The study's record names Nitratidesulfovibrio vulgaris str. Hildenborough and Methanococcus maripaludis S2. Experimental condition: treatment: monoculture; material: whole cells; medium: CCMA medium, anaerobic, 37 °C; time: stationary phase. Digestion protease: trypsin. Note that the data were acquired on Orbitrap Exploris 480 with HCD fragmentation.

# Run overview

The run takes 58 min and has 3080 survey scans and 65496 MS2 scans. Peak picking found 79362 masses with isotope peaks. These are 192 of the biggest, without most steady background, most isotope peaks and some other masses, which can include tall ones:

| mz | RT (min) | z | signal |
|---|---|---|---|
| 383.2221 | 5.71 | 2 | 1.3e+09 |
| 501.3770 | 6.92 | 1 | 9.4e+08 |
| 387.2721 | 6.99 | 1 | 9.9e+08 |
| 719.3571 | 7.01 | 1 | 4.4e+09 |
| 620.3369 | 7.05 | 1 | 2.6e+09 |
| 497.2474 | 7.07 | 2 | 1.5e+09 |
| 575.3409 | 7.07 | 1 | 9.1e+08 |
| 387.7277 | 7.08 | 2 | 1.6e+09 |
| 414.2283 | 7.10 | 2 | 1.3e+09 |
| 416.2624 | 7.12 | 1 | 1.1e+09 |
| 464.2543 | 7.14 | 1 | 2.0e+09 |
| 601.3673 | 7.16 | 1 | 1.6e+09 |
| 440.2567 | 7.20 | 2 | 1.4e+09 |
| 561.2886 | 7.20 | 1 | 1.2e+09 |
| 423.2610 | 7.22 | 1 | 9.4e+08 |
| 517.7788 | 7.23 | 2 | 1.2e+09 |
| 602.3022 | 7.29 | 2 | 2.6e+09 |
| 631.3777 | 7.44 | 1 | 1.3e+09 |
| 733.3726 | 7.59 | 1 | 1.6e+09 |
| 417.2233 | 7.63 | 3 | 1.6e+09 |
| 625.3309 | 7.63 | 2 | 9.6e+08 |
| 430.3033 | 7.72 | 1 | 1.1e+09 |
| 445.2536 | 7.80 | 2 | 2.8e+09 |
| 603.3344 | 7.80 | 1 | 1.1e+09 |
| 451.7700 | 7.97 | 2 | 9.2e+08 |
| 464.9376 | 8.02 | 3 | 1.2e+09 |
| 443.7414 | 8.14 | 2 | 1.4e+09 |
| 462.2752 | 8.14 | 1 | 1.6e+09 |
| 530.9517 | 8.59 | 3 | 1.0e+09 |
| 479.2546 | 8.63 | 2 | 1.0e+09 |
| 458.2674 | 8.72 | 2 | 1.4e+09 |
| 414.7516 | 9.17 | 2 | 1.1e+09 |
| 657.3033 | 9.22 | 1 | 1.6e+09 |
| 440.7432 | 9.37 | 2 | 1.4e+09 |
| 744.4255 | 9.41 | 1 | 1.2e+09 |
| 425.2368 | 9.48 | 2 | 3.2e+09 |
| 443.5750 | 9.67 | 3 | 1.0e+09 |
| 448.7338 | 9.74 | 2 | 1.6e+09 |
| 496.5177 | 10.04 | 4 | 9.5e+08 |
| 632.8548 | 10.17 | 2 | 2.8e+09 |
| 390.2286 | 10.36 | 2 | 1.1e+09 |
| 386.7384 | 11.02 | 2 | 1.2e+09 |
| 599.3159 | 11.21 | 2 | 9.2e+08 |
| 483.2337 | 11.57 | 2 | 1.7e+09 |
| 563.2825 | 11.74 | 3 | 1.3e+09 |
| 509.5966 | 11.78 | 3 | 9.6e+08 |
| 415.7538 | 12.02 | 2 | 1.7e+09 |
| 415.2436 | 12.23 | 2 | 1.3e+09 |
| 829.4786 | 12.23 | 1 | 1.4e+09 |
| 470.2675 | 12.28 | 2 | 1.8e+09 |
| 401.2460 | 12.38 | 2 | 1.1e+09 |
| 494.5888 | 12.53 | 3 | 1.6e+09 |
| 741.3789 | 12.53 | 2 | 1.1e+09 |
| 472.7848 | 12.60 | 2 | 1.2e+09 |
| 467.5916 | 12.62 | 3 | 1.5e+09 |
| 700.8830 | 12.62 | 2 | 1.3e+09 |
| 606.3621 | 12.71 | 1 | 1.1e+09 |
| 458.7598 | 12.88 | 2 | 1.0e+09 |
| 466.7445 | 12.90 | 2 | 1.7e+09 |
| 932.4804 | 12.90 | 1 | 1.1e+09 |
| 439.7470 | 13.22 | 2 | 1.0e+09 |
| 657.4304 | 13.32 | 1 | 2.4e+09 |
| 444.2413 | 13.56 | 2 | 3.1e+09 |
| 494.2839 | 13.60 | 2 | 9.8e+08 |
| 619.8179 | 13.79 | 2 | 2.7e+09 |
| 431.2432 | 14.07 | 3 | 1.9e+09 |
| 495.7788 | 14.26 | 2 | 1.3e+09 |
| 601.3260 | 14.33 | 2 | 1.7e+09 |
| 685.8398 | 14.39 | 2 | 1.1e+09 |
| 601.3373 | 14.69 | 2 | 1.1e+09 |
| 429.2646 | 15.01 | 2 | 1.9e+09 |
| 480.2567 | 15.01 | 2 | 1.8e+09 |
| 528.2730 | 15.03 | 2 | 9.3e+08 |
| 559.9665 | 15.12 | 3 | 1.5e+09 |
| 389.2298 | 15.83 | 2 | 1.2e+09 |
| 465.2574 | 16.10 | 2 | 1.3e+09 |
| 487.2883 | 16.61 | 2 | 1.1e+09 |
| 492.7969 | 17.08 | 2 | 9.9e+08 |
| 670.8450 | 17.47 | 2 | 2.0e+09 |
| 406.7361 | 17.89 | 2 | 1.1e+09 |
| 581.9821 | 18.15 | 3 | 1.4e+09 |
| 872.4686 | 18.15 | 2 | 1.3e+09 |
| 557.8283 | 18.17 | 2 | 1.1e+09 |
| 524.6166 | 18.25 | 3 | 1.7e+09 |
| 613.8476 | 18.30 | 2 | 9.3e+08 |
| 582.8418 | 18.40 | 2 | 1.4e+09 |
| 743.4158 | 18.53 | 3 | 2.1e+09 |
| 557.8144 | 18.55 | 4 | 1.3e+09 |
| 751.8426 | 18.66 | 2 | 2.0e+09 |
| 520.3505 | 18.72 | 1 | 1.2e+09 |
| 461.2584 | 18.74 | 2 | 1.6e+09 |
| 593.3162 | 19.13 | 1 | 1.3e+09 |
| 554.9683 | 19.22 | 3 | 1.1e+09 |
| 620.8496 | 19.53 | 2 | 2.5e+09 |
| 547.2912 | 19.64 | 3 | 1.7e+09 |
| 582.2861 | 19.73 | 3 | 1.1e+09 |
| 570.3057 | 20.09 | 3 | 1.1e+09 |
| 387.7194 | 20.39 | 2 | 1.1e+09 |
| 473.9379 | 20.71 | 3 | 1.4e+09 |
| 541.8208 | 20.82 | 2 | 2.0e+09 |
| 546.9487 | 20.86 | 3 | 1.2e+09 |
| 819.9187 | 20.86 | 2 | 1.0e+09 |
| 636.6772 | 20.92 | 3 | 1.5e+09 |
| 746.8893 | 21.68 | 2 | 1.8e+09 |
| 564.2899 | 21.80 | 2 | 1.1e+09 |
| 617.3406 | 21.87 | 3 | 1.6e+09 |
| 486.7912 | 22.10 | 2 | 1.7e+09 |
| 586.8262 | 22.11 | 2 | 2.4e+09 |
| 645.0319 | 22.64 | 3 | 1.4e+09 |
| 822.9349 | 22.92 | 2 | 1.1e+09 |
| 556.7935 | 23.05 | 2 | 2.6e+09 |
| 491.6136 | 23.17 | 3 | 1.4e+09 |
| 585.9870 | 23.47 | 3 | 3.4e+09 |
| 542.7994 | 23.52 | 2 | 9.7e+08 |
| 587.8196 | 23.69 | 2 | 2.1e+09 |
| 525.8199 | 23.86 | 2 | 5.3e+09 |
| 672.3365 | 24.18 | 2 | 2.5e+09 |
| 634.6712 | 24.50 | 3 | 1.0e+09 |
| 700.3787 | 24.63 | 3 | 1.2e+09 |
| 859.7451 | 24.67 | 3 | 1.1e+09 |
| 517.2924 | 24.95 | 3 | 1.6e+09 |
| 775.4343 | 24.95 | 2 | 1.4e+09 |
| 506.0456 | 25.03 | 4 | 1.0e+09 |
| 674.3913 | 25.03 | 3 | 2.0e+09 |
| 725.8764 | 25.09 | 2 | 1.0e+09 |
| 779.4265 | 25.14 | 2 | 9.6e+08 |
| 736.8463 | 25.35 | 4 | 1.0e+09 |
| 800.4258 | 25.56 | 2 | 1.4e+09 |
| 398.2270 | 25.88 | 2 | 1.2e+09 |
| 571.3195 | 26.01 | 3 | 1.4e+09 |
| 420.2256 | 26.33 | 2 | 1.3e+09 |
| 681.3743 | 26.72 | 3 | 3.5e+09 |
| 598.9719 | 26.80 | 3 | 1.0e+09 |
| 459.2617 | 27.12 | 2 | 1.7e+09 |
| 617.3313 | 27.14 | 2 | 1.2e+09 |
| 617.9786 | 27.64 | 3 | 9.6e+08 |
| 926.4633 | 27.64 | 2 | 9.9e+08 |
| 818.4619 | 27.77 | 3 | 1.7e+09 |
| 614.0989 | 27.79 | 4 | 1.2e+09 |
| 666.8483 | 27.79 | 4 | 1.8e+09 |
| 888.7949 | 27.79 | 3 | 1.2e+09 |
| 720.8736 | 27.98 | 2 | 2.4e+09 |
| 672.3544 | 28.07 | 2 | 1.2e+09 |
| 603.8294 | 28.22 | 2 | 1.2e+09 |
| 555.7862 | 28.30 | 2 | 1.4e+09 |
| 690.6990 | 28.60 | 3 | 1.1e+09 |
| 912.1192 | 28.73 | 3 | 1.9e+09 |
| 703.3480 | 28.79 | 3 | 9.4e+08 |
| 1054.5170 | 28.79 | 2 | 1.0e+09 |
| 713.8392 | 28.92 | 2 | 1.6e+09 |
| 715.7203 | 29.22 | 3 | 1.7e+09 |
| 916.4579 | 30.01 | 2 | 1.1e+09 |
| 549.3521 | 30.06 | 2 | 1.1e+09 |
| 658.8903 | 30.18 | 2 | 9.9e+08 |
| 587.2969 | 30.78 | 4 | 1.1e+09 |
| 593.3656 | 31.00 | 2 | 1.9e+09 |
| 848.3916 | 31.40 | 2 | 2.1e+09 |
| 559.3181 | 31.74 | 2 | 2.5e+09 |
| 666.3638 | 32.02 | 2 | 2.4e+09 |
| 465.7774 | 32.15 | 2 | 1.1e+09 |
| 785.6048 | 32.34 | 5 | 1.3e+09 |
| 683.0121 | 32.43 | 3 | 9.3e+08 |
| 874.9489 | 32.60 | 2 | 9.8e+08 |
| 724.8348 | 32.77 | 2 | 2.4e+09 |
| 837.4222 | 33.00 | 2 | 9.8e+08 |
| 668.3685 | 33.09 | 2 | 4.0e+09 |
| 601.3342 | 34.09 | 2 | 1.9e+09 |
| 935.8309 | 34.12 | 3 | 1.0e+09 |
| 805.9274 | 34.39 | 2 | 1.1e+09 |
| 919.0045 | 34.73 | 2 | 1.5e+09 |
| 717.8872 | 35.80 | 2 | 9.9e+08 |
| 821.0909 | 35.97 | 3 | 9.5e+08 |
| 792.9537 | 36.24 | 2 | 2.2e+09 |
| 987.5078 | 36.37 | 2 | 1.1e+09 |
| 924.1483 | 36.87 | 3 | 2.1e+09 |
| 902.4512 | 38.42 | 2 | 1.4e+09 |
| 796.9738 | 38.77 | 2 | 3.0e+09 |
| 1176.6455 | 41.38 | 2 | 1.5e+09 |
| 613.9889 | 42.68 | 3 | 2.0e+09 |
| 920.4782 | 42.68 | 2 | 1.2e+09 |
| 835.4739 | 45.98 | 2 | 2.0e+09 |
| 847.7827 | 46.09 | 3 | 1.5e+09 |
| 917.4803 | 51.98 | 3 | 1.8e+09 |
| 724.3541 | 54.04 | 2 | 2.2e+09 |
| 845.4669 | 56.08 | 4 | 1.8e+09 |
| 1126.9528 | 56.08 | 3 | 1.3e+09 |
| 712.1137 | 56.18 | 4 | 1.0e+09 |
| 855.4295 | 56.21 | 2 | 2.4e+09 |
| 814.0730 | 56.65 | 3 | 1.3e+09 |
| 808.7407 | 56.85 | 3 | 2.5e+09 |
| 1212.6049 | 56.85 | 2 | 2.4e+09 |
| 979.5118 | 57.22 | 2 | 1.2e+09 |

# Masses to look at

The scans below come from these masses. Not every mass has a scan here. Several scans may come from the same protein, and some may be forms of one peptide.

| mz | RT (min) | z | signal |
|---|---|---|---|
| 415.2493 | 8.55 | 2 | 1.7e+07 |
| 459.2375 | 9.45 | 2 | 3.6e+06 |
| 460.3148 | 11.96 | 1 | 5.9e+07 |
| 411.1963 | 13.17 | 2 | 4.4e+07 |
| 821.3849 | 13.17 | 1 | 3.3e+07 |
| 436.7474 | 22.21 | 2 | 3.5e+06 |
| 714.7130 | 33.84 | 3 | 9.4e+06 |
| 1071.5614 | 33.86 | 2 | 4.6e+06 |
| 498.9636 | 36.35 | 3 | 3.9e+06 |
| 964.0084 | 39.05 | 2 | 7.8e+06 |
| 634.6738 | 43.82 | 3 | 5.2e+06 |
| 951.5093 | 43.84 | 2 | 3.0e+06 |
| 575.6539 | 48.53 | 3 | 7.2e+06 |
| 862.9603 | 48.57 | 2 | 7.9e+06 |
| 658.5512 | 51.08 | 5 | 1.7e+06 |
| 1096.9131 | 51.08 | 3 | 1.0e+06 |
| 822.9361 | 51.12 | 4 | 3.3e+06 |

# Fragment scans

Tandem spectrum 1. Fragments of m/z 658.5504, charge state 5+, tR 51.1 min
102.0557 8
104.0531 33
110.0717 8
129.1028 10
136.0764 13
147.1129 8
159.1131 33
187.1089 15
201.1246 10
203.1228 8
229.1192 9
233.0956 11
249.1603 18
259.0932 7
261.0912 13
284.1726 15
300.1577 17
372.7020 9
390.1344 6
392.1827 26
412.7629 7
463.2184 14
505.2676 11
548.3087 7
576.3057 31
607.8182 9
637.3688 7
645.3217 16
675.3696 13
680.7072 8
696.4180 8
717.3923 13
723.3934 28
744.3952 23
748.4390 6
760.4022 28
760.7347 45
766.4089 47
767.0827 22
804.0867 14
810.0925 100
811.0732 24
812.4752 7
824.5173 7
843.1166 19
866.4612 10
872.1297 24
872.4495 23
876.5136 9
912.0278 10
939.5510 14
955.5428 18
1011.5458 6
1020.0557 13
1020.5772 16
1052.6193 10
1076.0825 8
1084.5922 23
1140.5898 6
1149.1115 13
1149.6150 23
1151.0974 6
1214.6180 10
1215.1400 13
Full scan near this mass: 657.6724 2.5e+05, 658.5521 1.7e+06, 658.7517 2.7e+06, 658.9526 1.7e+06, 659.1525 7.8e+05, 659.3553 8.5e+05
Top candidate: LYDLAVSVMEEESAEKELSLIDKWLLHK
Estimated probability: 98%
Protein: Leucine--tRNA ligase (leuS, Q6LZD2)
Peaks accounted for: 102.06 [imm E] | 104.05 [imm M] | 110.07 [imm H] | 129.10 [y1-H2O] | 136.08 [imm Y] | 147.11 [y1] | 159.11 [int. VS-CO] | 187.11 [int. VS] | 201.12 [int. LS] | 229.12 [int. DL] | 233.10 [int. ME-CO] | 249.16 [a2] | 259.09 [int. EE] | 261.09 [int. ME] | 284.17 [y2] | 300.16 [int. DLA] | 390.13 [int. MEE] | 392.18 [b3] | 412.76 [y6 2+] | 463.22 [int. YDLA] | 505.27 [b4] | 548.31 [a5] | 576.31 [b5] | 637.37 [y16 3+] | 675.37 [b6] | 696.42 [y5] | 723.39 [y18 3+] | 744.40 [b7-H2O] | 766.41 [y19 3+] | 810.09 [y20 3+] | 824.52 [y6] | 843.12 [y21 3+] | 872.13 [y22 3+] | 876.51 [y14 2+] | 912.03 [y15 2+] | 939.55 [y7] | 955.54 [y16 2+] | 1011.55 [y17-NH3 2+] | 1020.06 [y17 2+] | 1052.62 [y8] | 1076.08 [y18-NH3 2+] | 1084.59 [y18 2+] | 1140.59 [y19-NH3 2+] | 1149.11 [y19 2+] | 1149.62 [y19 2+ M+1] | 1214.62 [y20 2+]

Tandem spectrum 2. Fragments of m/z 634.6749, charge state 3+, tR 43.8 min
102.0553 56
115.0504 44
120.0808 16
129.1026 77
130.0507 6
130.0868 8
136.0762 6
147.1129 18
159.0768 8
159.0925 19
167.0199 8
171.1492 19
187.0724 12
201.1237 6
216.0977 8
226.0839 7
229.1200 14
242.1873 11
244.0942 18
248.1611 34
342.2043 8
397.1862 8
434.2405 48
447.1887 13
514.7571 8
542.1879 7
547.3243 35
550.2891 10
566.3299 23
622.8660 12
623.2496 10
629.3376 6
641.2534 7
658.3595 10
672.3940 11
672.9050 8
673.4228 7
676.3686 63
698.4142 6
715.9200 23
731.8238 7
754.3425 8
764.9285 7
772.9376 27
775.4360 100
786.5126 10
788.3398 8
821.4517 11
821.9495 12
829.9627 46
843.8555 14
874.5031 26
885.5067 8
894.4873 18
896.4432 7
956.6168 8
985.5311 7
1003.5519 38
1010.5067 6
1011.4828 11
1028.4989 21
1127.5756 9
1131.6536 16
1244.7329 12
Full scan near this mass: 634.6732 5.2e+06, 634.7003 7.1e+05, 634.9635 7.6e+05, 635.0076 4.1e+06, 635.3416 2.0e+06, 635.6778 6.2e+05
Top candidate: GGENNSVLKEVVEIWTK
Estimated probability: 99%
Protein: Leucine--tRNA ligase (leuS, Q6LZD2)
Peaks accounted for: 102.06 [imm E] | 115.05 [b2] | 129.10 [y1-H2O] | 130.09 [y1-NH3] | 147.11 [y1] | 159.08 [int. GE-CO] | 159.09 [imm W] | 187.07 [int. GE] | 201.12 [int. EV-CO] | 216.10 [a3] | 226.08 [b3-H2O] | 229.12 [int. EV] | 242.19 [int. LK] | 244.09 [b3] | 248.16 [y2] | 342.20 [int. VEI] | 434.24 [y3] | 514.76 [b10 2+] | 542.19 [b6-NH3] | 547.32 [y4] | 566.33 [y9 2+] | 622.87 [y10 2+] | 641.25 [b7-NH3] | 658.36 [y5-H2O] | 672.39 [y11 2+] | 676.37 [y5] | 715.92 [y12 2+] | 754.34 [b8-NH3] | 772.94 [y13 2+] | 775.44 [y6] | 821.45 [y14-NH3 2+] | 821.95 [y14-NH3 2+ M+1] | 829.96 [y14 2+] | 874.50 [y7] | 894.49 [y15 2+] | 985.53 [y8-H2O] | 1003.55 [y8] | 1010.51 [b10-H2O] | 1011.48 [b10-NH3] | 1028.50 [b10] | 1127.58 [b11] | 1131.65 [y9] | 1244.73 [y10]

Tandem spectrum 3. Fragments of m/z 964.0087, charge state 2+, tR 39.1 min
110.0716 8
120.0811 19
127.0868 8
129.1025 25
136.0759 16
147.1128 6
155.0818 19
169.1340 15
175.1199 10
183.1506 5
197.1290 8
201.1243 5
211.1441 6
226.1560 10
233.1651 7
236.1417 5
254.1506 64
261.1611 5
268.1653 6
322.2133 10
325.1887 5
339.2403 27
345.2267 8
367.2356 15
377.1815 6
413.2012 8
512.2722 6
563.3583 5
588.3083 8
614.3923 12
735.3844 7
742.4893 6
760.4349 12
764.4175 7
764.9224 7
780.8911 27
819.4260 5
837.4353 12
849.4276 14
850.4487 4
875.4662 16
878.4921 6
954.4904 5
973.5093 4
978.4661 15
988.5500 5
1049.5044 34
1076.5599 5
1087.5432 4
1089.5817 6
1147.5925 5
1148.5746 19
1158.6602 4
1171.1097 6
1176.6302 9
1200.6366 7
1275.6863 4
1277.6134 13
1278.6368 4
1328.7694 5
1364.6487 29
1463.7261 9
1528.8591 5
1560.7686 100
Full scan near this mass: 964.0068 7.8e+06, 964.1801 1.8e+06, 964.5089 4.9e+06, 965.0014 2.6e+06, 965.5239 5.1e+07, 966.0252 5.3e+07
Top candidate: GPVLPVSEVAENFGADVAR
Estimated probability: 99%
Protein: Leucine--tRNA ligase (leuS, Q6LZD2)
Peaks accounted for: 120.08 [imm F] | 127.09 [a2] | 155.08 [b2] | 169.13 [int. PV-CO] | 175.12 [y1] | 183.15 [int. LP-CO] | 197.13 [int. PV] | 211.14 [int. LP] | 226.16 [a3] | 236.14 [b3-H2O] | 254.15 [b3] | 339.24 [a4] | 345.23 [y3] | 367.24 [b4] | 512.27 [int. PVSEV] | 563.36 [b6] | 588.31 [y6] | 735.38 [y7] | 780.89 [y15 2+] | 837.44 [y16 2+] | 849.43 [y8] | 878.49 [b9] | 978.47 [y9] | 1049.50 [y10] | 1148.57 [y11] | 1277.61 [y12] | 1364.65 [y13] | 1463.73 [y14] | 1560.77 [y15]

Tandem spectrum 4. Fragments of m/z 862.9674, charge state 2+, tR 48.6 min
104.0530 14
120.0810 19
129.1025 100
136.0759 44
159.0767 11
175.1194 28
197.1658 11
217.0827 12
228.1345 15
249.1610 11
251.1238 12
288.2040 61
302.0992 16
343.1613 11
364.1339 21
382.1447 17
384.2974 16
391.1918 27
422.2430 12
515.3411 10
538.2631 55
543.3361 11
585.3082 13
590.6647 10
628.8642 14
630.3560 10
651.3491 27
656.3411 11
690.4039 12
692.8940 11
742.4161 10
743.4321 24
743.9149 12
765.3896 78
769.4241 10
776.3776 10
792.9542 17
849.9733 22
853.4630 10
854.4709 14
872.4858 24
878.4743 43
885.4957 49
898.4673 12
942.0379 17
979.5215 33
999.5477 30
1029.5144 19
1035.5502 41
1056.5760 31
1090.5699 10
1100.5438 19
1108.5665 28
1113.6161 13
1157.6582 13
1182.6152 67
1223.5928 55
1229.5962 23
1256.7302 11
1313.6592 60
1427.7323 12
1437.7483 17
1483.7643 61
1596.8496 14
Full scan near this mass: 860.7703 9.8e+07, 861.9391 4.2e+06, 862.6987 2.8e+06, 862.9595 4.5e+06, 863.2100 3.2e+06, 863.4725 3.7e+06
Top candidate: KIGLMFYELINDLR
Estimated probability: 90%
Protein: Leucine--tRNA ligase (leuS, Q6LZD2)
Peaks accounted for: 104.05 [imm M] | 120.08 [imm F] | 136.08 [imm Y] | 175.12 [y1] | 288.20 [y2] | 343.16 [int. IND] | 515.34 [a5] | 543.34 [b5] | 630.36 [y5] | 690.40 [b6] | 853.46 [b7] | 854.47 [p-NH3 2+] | 872.49 [y7] | 1035.55 [y8] | 1182.62 [y9] | 1313.66 [y10] | 1437.75 [b12] | 1483.76 [y12] | 1596.85 [y13]
Further peaks fit a co-eluting peptide: KSSEQKDKLIVQTVNALDNLDETLNLFSER, charge 4, m/z 862.71; its peaks: 391.19 [y3] | 538.26 [y4] | 651.35 [y5] | 765.39 [y6] | 878.47 [y7] | 979.52 [y8] | 1108.57 [y9] | 1157.66 [b10] | 1223.59 [y10] | 1256.73 [b11]

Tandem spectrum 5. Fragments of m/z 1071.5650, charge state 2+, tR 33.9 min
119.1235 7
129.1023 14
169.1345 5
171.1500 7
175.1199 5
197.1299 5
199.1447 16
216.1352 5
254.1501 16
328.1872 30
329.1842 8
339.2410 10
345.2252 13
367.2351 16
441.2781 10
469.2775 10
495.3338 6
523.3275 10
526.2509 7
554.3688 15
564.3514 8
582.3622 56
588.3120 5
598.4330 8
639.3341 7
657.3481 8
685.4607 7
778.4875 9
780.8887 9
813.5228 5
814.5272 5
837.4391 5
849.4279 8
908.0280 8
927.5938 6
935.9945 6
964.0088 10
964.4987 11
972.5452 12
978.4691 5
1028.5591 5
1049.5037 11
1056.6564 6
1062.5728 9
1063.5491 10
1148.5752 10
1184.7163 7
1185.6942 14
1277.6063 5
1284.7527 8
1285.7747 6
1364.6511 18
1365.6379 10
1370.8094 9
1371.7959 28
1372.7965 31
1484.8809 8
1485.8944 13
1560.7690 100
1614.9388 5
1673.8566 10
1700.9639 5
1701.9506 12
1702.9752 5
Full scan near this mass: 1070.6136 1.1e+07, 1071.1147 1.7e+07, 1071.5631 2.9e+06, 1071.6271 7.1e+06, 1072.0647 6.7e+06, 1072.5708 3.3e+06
Relative to scan 3, the neutral mass is about 215.11 Da heavier. The peaks in common include scan 3's y9, y10, y11, y12, y13, y15, y15 2+ and y16 2+. Moved by the same mass: scan 3's b4 to 582.36 (b6 here), b6 to 778.49 (b8 here).
Top candidate: SKGPVLPVSEVAENFGADVAR
Estimated probability: 99%
Protein: Leucine--tRNA ligase (leuS, Q6LZD2)
Peaks accounted for: 169.13 [int. PV-CO] | 175.12 [y1] | 197.13 [int. PV] | 216.14 [b2] | 254.15 [int. GPV] | 345.23 [y3] | 367.24 [int. GPVL] | 469.28 [b5] | 554.37 [a6] | 564.35 [b6-H2O] | 582.36 [b6] | 588.31 [y6] | 778.49 [b8] | 780.89 [y15 2+] | 837.44 [y16 2+] | 849.43 [y8] | 964.01 [y19 2+] | 978.47 [y9] | 1049.50 [y10] | 1062.57 [p-H2O 2+] | 1148.58 [y11] | 1277.61 [y12] | 1364.65 [y13] | 1560.77 [y15] | 1673.86 [y16]
Further peaks fit a co-eluting peptide: VVEISEISVEEIQSPILKK, charge 2, m/z 1070.61; its peaks: 199.14 [b2] | 328.19 [b3] | 598.43 [y5] | 657.35 [b6] | 685.46 [y6] | 813.52 [y7]

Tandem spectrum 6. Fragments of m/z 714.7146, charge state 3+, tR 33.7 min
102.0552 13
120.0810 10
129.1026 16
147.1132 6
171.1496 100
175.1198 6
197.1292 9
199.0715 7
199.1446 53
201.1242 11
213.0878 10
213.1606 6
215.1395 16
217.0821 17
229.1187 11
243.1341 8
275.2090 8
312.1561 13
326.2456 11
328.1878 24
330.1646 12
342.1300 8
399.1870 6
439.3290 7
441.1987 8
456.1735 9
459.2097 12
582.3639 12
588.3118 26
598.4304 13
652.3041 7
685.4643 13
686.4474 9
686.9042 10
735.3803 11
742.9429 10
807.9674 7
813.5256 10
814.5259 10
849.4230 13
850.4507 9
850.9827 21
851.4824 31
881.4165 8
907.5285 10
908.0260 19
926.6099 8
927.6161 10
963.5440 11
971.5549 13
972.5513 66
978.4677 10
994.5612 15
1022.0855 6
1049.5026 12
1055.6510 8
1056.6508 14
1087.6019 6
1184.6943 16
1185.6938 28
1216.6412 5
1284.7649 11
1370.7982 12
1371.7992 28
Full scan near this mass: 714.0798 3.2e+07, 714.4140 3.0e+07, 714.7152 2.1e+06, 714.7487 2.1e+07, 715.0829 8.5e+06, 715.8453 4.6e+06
Same neutral mass as scan 5, at another charge and at about the same time. The peaks in common include scan 5's b6, y1, y6, y8, y9 and y10.
Top candidate: SKGPVLPVSEVAENFGADVAR
Estimated probability: 90%
Protein: Leucine--tRNA ligase (leuS, Q6LZD2)
Peaks accounted for: 102.06 [imm E] | 120.08 [imm F] | 175.12 [y1] | 582.36 [b6] | 588.31 [y6] | 735.38 [y7] | 849.42 [y8] | 978.47 [y9] | 994.56 [b10] | 1049.50 [y10]
Further peaks fit a co-eluting peptide: VVEISEISVEEIQSPILKK, charge 3, m/z 714.08; its peaks: 147.11 [y1] | 199.14 [b2] | 275.21 [y2] | 328.19 [b3] | 598.43 [y5] | 685.46 [y6] | 813.53 [y7] | 926.61 [y8] | 1055.65 [y9] | 1184.69 [y10] | 1370.80 [y12]

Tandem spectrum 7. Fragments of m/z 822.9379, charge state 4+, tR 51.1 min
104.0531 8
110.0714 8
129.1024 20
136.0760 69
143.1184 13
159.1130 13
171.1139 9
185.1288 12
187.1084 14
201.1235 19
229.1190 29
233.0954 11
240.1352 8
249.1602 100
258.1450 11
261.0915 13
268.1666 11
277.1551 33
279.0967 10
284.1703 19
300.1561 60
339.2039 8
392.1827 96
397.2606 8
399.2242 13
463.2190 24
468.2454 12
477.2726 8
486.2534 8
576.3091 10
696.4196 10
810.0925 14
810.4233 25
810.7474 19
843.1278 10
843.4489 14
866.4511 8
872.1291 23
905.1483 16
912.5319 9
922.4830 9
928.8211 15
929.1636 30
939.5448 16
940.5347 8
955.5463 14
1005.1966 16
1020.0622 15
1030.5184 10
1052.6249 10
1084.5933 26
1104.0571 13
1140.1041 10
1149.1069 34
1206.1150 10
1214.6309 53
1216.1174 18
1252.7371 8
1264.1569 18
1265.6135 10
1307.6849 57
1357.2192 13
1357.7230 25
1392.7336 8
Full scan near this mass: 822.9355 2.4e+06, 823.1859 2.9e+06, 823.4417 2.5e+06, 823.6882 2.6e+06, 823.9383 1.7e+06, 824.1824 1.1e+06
The same neutral mass as scan 1, in a different charge state and at about the same time. The peaks in common include scan 1's y8, y16 2+, y17 2+, y18 2+, y19 2+, y20 2+, y20 3+ and y22 3+.
Top candidate: LYDLAVSVMEEESAEKELSLIDKWLLHK
Estimated probability: 99%
Protein: Leucine--tRNA ligase (leuS, Q6LZD2)
Peaks accounted for: 104.05 [imm M] | 110.07 [imm H] | 129.10 [y1-H2O] | 136.08 [imm Y] | 143.12 [int. AV-CO] | 159.11 [int. VS-CO] | 171.11 [int. AV] | 185.13 [int. LA] | 187.11 [int. VS] | 201.12 [int. LS] | 229.12 [int. DL] | 233.10 [int. ME-CO] | 240.14 [int. EK-H2O] | 249.16 [a2] | 258.15 [int. EK] | 261.09 [int. ME] | 277.16 [b2] | 279.10 [int. YD] | 284.17 [y2] | 300.16 [int. DLA] | 392.18 [b3] | 397.26 [y3] | 399.22 [int. DLAV] | 463.22 [int. YDLA] | 576.31 [b5] | 696.42 [y5] | 810.09 [y20 3+] | 810.42 [y20 3+ M+1] | 843.45 [b8-H2O] | 872.13 [y22 3+] | 905.15 [y23 3+] | 928.82 [y24 3+] | 929.16 [y24 3+ M+1] | 939.54 [y7] | 955.55 [y16 2+] | 1020.06 [y17 2+] | 1052.62 [y8] | 1084.59 [y18 2+] | 1140.10 [y19-H2O 2+] | 1149.11 [y19 2+] | 1206.12 [y20-NH3 2+] | 1214.63 [y20 2+] | 1252.74 [y10] | 1264.16 [y21 2+] | 1307.68 [y22 2+] | 1357.22 [y23 2+] | 1357.72 [y23 2+ M+1] | 1392.73 [y24 2+]

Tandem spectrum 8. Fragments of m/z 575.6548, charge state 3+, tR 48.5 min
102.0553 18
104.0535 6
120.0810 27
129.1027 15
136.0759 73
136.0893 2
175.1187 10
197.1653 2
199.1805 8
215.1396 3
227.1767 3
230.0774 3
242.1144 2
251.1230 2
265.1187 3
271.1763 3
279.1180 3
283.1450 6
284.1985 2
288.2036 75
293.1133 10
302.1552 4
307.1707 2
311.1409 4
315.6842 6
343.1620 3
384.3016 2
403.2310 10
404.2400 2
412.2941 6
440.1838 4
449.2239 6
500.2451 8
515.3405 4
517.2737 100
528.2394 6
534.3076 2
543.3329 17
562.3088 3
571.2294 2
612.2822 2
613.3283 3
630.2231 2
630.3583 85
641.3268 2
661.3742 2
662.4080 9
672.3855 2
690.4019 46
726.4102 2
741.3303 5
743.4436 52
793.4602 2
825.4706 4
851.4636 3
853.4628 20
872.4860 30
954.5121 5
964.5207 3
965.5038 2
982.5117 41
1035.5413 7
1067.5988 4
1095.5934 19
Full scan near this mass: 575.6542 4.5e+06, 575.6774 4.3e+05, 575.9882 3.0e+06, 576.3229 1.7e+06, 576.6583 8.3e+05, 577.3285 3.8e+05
The same neutral mass as scan 4, in a different charge state and at about the same time. The peaks in common include scan 4's b5, b6, b7, y1, y2, y5, y7 and y8.
Top candidate: KIGLMFYELINDLR
Estimated probability: 99%
Protein: Leucine--tRNA ligase (leuS, Q6LZD2)
Peaks accounted for: 102.06 [imm E] | 104.05 [imm M] | 120.08 [imm F] | 136.08 [imm Y] | 175.12 [y1] | 199.18 [int. LI-CO] | 227.18 [int. LI] | 230.08 [int. ND] | 251.12 [int. MF-CO] | 265.12 [int. YE-CO] | 271.18 [y2-NH3] | 279.12 [int. MF] | 283.15 [int. FY-CO] | 284.20 [int. IGL] | 288.20 [y2] | 293.11 [int. YE] | 302.16 [int. GLM] | 307.17 [y5-NH3 2+] | 311.14 [int. FY] | 315.68 [y5 2+] | 343.16 [int. IND] | 403.23 [y3] | 412.29 [b4] | 440.18 [int. FYE] | 449.22 [int. GLMF] | 500.25 [y4-NH3] | 515.34 [a5] | 517.27 [y4] | 543.33 [b5] | 613.33 [y5-NH3] | 630.36 [y5] | 662.41 [a6] | 672.39 [b6-H2O] | 690.40 [b6] | 726.41 [y6-NH3] | 743.44 [y6] | 825.47 [a7] | 853.46 [b7] | 872.49 [y7] | 954.51 [a8] | 982.51 [b8] | 1035.54 [y8] | 1067.60 [a9] | 1095.59 [b9]

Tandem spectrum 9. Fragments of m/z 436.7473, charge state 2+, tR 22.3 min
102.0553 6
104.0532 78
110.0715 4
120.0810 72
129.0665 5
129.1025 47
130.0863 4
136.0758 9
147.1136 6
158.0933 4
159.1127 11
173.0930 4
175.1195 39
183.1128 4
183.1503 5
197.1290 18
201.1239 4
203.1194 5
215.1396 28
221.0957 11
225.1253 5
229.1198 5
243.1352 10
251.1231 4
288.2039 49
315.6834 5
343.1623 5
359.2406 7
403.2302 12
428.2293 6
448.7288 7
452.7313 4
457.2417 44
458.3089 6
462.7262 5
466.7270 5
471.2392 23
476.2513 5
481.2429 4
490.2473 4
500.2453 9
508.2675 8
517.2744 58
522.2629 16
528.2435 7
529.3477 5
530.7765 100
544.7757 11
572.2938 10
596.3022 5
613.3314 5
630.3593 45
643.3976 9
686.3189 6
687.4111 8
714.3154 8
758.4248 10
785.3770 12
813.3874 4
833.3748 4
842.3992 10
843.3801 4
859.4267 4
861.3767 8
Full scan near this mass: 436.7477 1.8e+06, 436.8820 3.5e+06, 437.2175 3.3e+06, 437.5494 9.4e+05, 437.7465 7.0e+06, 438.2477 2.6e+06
Against scan 4, the neutral mass is about 852.44 Da lighter. Recurring here: scan 4's y1, y2 and y5.
Top candidate: ELINDLR
Estimated probability: 90%
Protein: Leucine--tRNA ligase (leuS, Q6LZD2)
Peaks accounted for: 102.06 [a1] | 158.09 [y1-NH3] | 175.12 [y1] | 215.14 [a2] | 225.13 [b2-H2O] | 243.14 [b2] | 288.20 [y2] | 315.68 [y5 2+] | 343.16 [int. IND] | 403.23 [y3] | 428.23 [p-NH3 2+] | 500.25 [y4-NH3] | 517.27 [y4] | 613.33 [y5-NH3] | 630.36 [y5]

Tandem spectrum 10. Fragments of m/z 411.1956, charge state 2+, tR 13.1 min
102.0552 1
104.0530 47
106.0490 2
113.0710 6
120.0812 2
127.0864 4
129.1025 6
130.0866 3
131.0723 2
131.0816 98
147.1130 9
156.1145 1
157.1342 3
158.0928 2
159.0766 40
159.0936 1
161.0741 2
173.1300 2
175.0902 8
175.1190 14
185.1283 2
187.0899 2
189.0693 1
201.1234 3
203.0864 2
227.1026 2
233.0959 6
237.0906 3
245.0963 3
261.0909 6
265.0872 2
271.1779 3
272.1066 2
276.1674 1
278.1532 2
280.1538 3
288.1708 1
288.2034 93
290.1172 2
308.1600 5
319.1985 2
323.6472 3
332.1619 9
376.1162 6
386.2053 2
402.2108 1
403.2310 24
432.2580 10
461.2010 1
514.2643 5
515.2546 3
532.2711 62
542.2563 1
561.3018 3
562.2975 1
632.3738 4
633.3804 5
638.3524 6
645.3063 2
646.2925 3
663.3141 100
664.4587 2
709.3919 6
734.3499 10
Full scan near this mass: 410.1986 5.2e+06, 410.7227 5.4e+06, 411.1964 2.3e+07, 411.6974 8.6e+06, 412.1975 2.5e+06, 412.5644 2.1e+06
Top candidate: SAMEDIR
Estimated probability: 99%
Protein: Leucine--tRNA ligase (leuS, Q6LZD2)
Peaks accounted for: 102.06 [imm E] | 104.05 [imm M] | 131.08 [a2] | 158.09 [y1-NH3] | 159.08 [b2] | 175.09 [int. AM-CO] | 175.12 [y1] | 203.09 [int. AM] | 233.10 [int. ME-CO] | 261.09 [int. ME] | 271.18 [y2-NH3] | 272.11 [b3-H2O] | 288.20 [y2] | 290.12 [b3] | 323.65 [y5-NH3 2+] | 332.16 [y5 2+] | 376.12 [int. MED] | 386.21 [y3-NH3] | 403.23 [y3] | 514.26 [y4-H2O] | 532.27 [y4] | 645.31 [y5-H2O] | 646.29 [y5-NH3] | 663.31 [y5] | 734.35 [y6]

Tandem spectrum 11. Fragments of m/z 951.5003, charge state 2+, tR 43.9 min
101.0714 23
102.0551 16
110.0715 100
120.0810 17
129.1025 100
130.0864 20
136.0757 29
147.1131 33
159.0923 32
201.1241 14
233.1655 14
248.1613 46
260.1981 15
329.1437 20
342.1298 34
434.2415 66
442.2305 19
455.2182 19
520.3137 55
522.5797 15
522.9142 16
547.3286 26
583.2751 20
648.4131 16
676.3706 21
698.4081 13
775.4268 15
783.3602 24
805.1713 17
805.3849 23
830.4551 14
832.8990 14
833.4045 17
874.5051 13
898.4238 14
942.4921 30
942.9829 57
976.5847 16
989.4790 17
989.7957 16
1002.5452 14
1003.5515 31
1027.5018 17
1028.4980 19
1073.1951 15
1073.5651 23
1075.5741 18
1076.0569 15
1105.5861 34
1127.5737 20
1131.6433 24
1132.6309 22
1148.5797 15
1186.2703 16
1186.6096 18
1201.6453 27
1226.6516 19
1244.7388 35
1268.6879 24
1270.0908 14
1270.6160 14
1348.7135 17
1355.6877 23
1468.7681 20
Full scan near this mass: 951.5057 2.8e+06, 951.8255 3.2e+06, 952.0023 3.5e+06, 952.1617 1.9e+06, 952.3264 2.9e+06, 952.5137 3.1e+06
The same neutral mass as scan 2, in a different charge state and at about the same time. The peaks in common include that scan's y2, y3, y4, y5, y7, y8, y9 and y10.
Top candidate: GGENNSVLKEVVEIWTK
Estimated probability: 90%
Protein: Leucine--tRNA ligase (leuS, Q6LZD2)
Peaks accounted for: 102.06 [imm E] | 129.10 [y1-H2O] | 130.09 [y1-NH3] | 147.11 [y1] | 159.09 [imm W] | 248.16 [y2] | 434.24 [y3] | 547.33 [y4] | 676.37 [y5] | 874.51 [y7] | 942.49 [p-H2O 2+] | 942.98 [p-NH3 2+] | 1003.55 [y8] | 1028.50 [b10] | 1127.57 [b11] | 1131.64 [y9] | 1226.65 [b12] | 1244.74 [y10] | 1355.69 [b13] | 1468.77 [b14]

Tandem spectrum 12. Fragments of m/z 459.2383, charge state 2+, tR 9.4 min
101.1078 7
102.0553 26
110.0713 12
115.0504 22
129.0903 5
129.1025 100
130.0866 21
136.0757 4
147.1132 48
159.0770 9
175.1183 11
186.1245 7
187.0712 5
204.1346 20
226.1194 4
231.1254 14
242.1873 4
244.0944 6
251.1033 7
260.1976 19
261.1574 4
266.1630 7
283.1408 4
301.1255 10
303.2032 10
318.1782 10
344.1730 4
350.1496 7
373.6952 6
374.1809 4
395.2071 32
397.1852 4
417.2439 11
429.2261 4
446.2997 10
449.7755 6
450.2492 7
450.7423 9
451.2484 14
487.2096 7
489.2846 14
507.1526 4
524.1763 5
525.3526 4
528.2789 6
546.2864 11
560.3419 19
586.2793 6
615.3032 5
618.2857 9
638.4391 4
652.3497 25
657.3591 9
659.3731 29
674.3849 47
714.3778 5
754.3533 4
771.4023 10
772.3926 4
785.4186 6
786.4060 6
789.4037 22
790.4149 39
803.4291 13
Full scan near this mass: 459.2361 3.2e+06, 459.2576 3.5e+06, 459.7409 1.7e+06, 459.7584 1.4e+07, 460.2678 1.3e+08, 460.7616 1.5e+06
Against scan 2, the neutral mass is about 984.54 Da lighter. The peaks in common include scan 2's b2, b3 and y1. Shifted by that mass: scan 2's y10 to 260.20 (y2 here).
Top candidate: GGENNSVLK
Estimated probability: 99%
Protein: Leucine--tRNA ligase (leuS, Q6LZD2)
Peaks accounted for: 101.11 [imm K] | 102.06 [imm E] | 115.05 [b2] | 129.10 [y1-H2O] | 130.09 [y1-NH3] | 147.11 [y1] | 242.19 [y2-H2O] | 244.09 [b3] | 260.20 [y2] | 446.30 [y4] | 560.34 [y5] | 657.36 [y6-NH3] | 674.38 [y6] | 785.42 [y7-H2O] | 786.41 [y7-NH3] | 803.43 [y7]

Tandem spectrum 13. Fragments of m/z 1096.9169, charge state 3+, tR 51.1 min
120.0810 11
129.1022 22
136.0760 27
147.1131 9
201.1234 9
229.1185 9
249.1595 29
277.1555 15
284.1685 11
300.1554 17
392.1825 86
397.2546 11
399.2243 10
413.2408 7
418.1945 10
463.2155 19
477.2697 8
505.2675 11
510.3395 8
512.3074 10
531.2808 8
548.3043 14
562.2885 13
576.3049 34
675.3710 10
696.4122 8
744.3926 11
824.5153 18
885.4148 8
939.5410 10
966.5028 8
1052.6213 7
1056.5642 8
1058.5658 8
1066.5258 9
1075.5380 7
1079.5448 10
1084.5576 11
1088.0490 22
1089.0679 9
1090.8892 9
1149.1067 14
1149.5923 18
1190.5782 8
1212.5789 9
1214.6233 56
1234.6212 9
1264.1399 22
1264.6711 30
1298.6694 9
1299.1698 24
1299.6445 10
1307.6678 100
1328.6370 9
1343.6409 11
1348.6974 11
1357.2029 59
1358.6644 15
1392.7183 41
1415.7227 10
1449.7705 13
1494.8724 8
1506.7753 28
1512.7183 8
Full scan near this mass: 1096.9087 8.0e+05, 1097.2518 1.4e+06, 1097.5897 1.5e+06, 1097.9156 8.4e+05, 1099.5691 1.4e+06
Same neutral mass as scan 7, in a different charge state and at about the same time. Recurring here: scan 7's y7, y8, y19 2+, y20 2+, y21 2+, y22 2+, y23 2+ and y24 2+.
Top candidate: LYDLAVSVMEEESAEKELSLIDKWLLHK
Estimated probability: 99%
Protein: Leucine--tRNA ligase (leuS, Q6LZD2)
Peaks accounted for: 129.10 [y1-H2O] | 136.08 [imm Y] | 147.11 [y1] | 201.12 [int. LS] | 229.12 [int. DL] | 249.16 [a2] | 277.16 [b2] | 284.17 [y2] | 300.16 [int. DLA] | 392.18 [b3] | 397.25 [y3] | 399.22 [int. DLAV] | 463.22 [int. YDLA] | 477.27 [a4] | 505.27 [b4] | 510.34 [y4] | 548.30 [a5] | 576.30 [b5] | 675.37 [b6] | 696.41 [y5] | 744.39 [b7-H2O] | 824.52 [y6] | 939.54 [y7] | 1052.62 [y8] | 1090.89 [p-H2O 3+] | 1149.11 [y19 2+] | 1214.62 [y20 2+] | 1264.14 [y21 2+] | 1298.67 [y22-H2O 2+] | 1299.17 [y22-NH3 2+] | 1307.67 [y22 2+] | 1348.70 [y23-NH3 2+] | 1357.20 [y23 2+] | 1392.72 [y24 2+] | 1494.87 [y12] | 1506.78 [y26 2+]

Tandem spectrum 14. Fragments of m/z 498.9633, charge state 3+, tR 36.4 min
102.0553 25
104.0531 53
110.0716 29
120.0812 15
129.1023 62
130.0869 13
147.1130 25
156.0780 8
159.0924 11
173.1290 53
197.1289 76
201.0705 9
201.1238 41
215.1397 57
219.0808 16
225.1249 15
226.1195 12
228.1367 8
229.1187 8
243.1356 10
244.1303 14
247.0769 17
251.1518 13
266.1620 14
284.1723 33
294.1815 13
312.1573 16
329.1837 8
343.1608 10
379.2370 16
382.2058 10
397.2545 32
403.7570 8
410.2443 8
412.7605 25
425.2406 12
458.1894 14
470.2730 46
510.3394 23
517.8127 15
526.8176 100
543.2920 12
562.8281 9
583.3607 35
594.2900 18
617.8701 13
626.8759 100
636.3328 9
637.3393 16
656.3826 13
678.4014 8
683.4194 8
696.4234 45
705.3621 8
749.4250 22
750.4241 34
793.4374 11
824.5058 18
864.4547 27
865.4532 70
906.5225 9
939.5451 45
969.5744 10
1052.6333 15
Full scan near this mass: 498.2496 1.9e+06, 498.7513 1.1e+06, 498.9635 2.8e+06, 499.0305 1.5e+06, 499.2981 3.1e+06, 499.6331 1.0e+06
Compared with scan 1, the neutral mass is about 1793.85 Da lighter. Shared peaks include that scan's y1, y2, y5, y6, y6 2+, y7 and y8.
Top candidate: ELSLIDKWLLHK
Estimated probability: 99%
Protein: Leucine--tRNA ligase (leuS, Q6LZD2)
Peaks accounted for: 102.06 [a1] | 110.07 [imm H] | 129.10 [y1-H2O] | 130.09 [y1-NH3] | 147.11 [y1] | 159.09 [imm W] | 173.13 [int. LS-CO] | 201.12 [int. LS] | 215.14 [a2] | 225.12 [b2-H2O] | 229.12 [int. ID] | 243.14 [b2] | 244.13 [int. DK] | 251.15 [int. LH] | 266.16 [y2-H2O] | 284.17 [y2] | 312.16 [b3-H2O] | 397.25 [y3] | 412.76 [y6 2+] | 425.24 [b4-H2O] | 470.27 [y7 2+] | 510.34 [y4] | 517.81 [y8-H2O 2+] | 526.82 [y8 2+] | 543.29 [int. IDKW] | 583.36 [y9 2+] | 617.87 [y10-H2O 2+] | 626.88 [y10 2+] | 683.42 [y11 2+] | 696.42 [y5] | 824.51 [y6] | 939.55 [y7] | 1052.63 [y8]

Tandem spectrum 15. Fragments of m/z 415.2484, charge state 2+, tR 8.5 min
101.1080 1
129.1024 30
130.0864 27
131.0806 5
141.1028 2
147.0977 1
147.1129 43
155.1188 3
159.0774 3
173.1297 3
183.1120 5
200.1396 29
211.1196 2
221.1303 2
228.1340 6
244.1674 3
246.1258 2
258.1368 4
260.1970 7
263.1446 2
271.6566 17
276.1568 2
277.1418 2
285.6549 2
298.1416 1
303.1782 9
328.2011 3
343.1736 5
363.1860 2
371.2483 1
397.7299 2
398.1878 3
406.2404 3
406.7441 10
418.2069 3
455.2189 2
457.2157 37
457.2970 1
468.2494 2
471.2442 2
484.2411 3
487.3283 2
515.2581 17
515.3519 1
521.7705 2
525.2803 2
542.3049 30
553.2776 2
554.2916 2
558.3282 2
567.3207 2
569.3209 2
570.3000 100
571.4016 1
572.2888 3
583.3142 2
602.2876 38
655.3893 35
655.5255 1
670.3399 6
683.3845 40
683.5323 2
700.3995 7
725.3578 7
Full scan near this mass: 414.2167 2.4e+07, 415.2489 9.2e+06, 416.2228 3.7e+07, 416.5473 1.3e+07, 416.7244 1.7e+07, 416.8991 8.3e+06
Top candidate: ARDNLIK
Estimated probability: 45%
Next best: none of these (55%)
Protein: Leucine--tRNA ligase (leuS, Q6LZD2), if the peptide is right
Peaks accounted for: 101.11 [imm K] | 129.10 [y1-H2O] | 130.09 [y1-NH3] | 147.11 [y1] | 200.14 [int. NL-CO] | 211.12 [b2-NH3] | 228.13 [int. NL] | 244.17 [y4 2+] | 260.20 [y2] | 277.14 [b5-NH3 2+] | 285.65 [b5 2+] | 343.17 [b3] | 406.24 [p-H2O 2+] | 457.22 [b4] | 487.33 [y4] | 542.30 [a5] | 553.28 [b5-NH3] | 570.30 [b5] | 655.39 [a6] | 683.38 [b6]

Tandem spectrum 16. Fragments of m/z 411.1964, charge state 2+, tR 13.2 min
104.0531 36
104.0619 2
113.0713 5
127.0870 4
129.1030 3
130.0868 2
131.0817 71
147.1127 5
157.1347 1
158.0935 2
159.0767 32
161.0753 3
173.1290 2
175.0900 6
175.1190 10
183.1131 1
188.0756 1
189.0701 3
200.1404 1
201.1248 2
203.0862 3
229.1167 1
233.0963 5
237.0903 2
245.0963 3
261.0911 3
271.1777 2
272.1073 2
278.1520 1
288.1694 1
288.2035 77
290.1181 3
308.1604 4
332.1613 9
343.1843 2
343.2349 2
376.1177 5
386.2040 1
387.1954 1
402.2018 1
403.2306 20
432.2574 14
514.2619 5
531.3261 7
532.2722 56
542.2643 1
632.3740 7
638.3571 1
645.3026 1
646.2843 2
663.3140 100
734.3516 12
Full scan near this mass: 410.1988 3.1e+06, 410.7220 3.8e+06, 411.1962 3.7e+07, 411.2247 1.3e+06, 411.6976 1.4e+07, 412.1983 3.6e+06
The same precursor as scan 10 and at about the same time. Recurring here: scan 10's b3, y1, y2, y3, y4, y5, y5 2+ and y6.
Top candidate: SAMEDIR
Estimated probability: 99%
Protein: Leucine--tRNA ligase (leuS, Q6LZD2)
Peaks accounted for: 104.05 [imm M] | 131.08 [a2] | 158.09 [y1-NH3] | 159.08 [b2] | 175.09 [int. AM-CO] | 175.12 [y1] | 201.12 [int. DI-CO] | 203.09 [int. AM] | 229.12 [int. DI] | 233.10 [int. ME-CO] | 261.09 [int. ME] | 271.18 [y2-NH3] | 272.11 [b3-H2O] | 288.20 [y2] | 290.12 [b3] | 332.16 [y5 2+] | 376.12 [int. MED] | 386.20 [y3-NH3] | 403.23 [y3] | 514.26 [y4-H2O] | 532.27 [y4] | 645.30 [y5-H2O] | 646.28 [y5-NH3] | 663.31 [y5] | 734.35 [y6]

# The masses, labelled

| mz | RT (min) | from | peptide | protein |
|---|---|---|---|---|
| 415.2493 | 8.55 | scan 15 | ARDNLIK (only a guess) | leuS, if the peptide is right |
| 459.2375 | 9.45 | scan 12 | GGENNSVLK | leuS |
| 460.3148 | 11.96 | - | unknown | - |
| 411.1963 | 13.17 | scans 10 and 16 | SAMEDIR | leuS |
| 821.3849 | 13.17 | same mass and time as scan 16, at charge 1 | SAMEDIR | leuS |
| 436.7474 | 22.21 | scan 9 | ELINDLR | leuS |
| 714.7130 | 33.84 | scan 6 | SKGPVLPVSEVAENFGADVAR | leuS |
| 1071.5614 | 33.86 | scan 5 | SKGPVLPVSEVAENFGADVAR | leuS |
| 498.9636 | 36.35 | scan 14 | ELSLIDKWLLHK | leuS |
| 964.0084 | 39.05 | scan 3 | GPVLPVSEVAENFGADVAR | leuS |
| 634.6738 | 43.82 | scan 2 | GGENNSVLKEVVEIWTK | leuS |
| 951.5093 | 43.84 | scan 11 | GGENNSVLKEVVEIWTK | leuS |
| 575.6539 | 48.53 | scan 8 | KIGLMFYELINDLR | leuS |
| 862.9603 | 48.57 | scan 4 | KIGLMFYELINDLR | leuS |
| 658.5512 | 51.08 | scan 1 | LYDLAVSVMEEESAEKELSLIDKWLLHK | leuS |
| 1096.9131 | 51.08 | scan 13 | LYDLAVSVMEEESAEKELSLIDKWLLHK | leuS |
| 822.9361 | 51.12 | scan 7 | LYDLAVSVMEEESAEKELSLIDKWLLHK | leuS |

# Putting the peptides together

- Scans 1, 2, 3, 4, 5, 6, 7, 8, 9, 10, 11, 12, 13, 14 and 16: 9 peptides of Leucine--tRNA ligase (leuS, Q6LZD2). These scans cover residues 651-671, 701-728, 747-760, 766-782 and 831-837 of its 955 residues. Scan 15 may belong here too.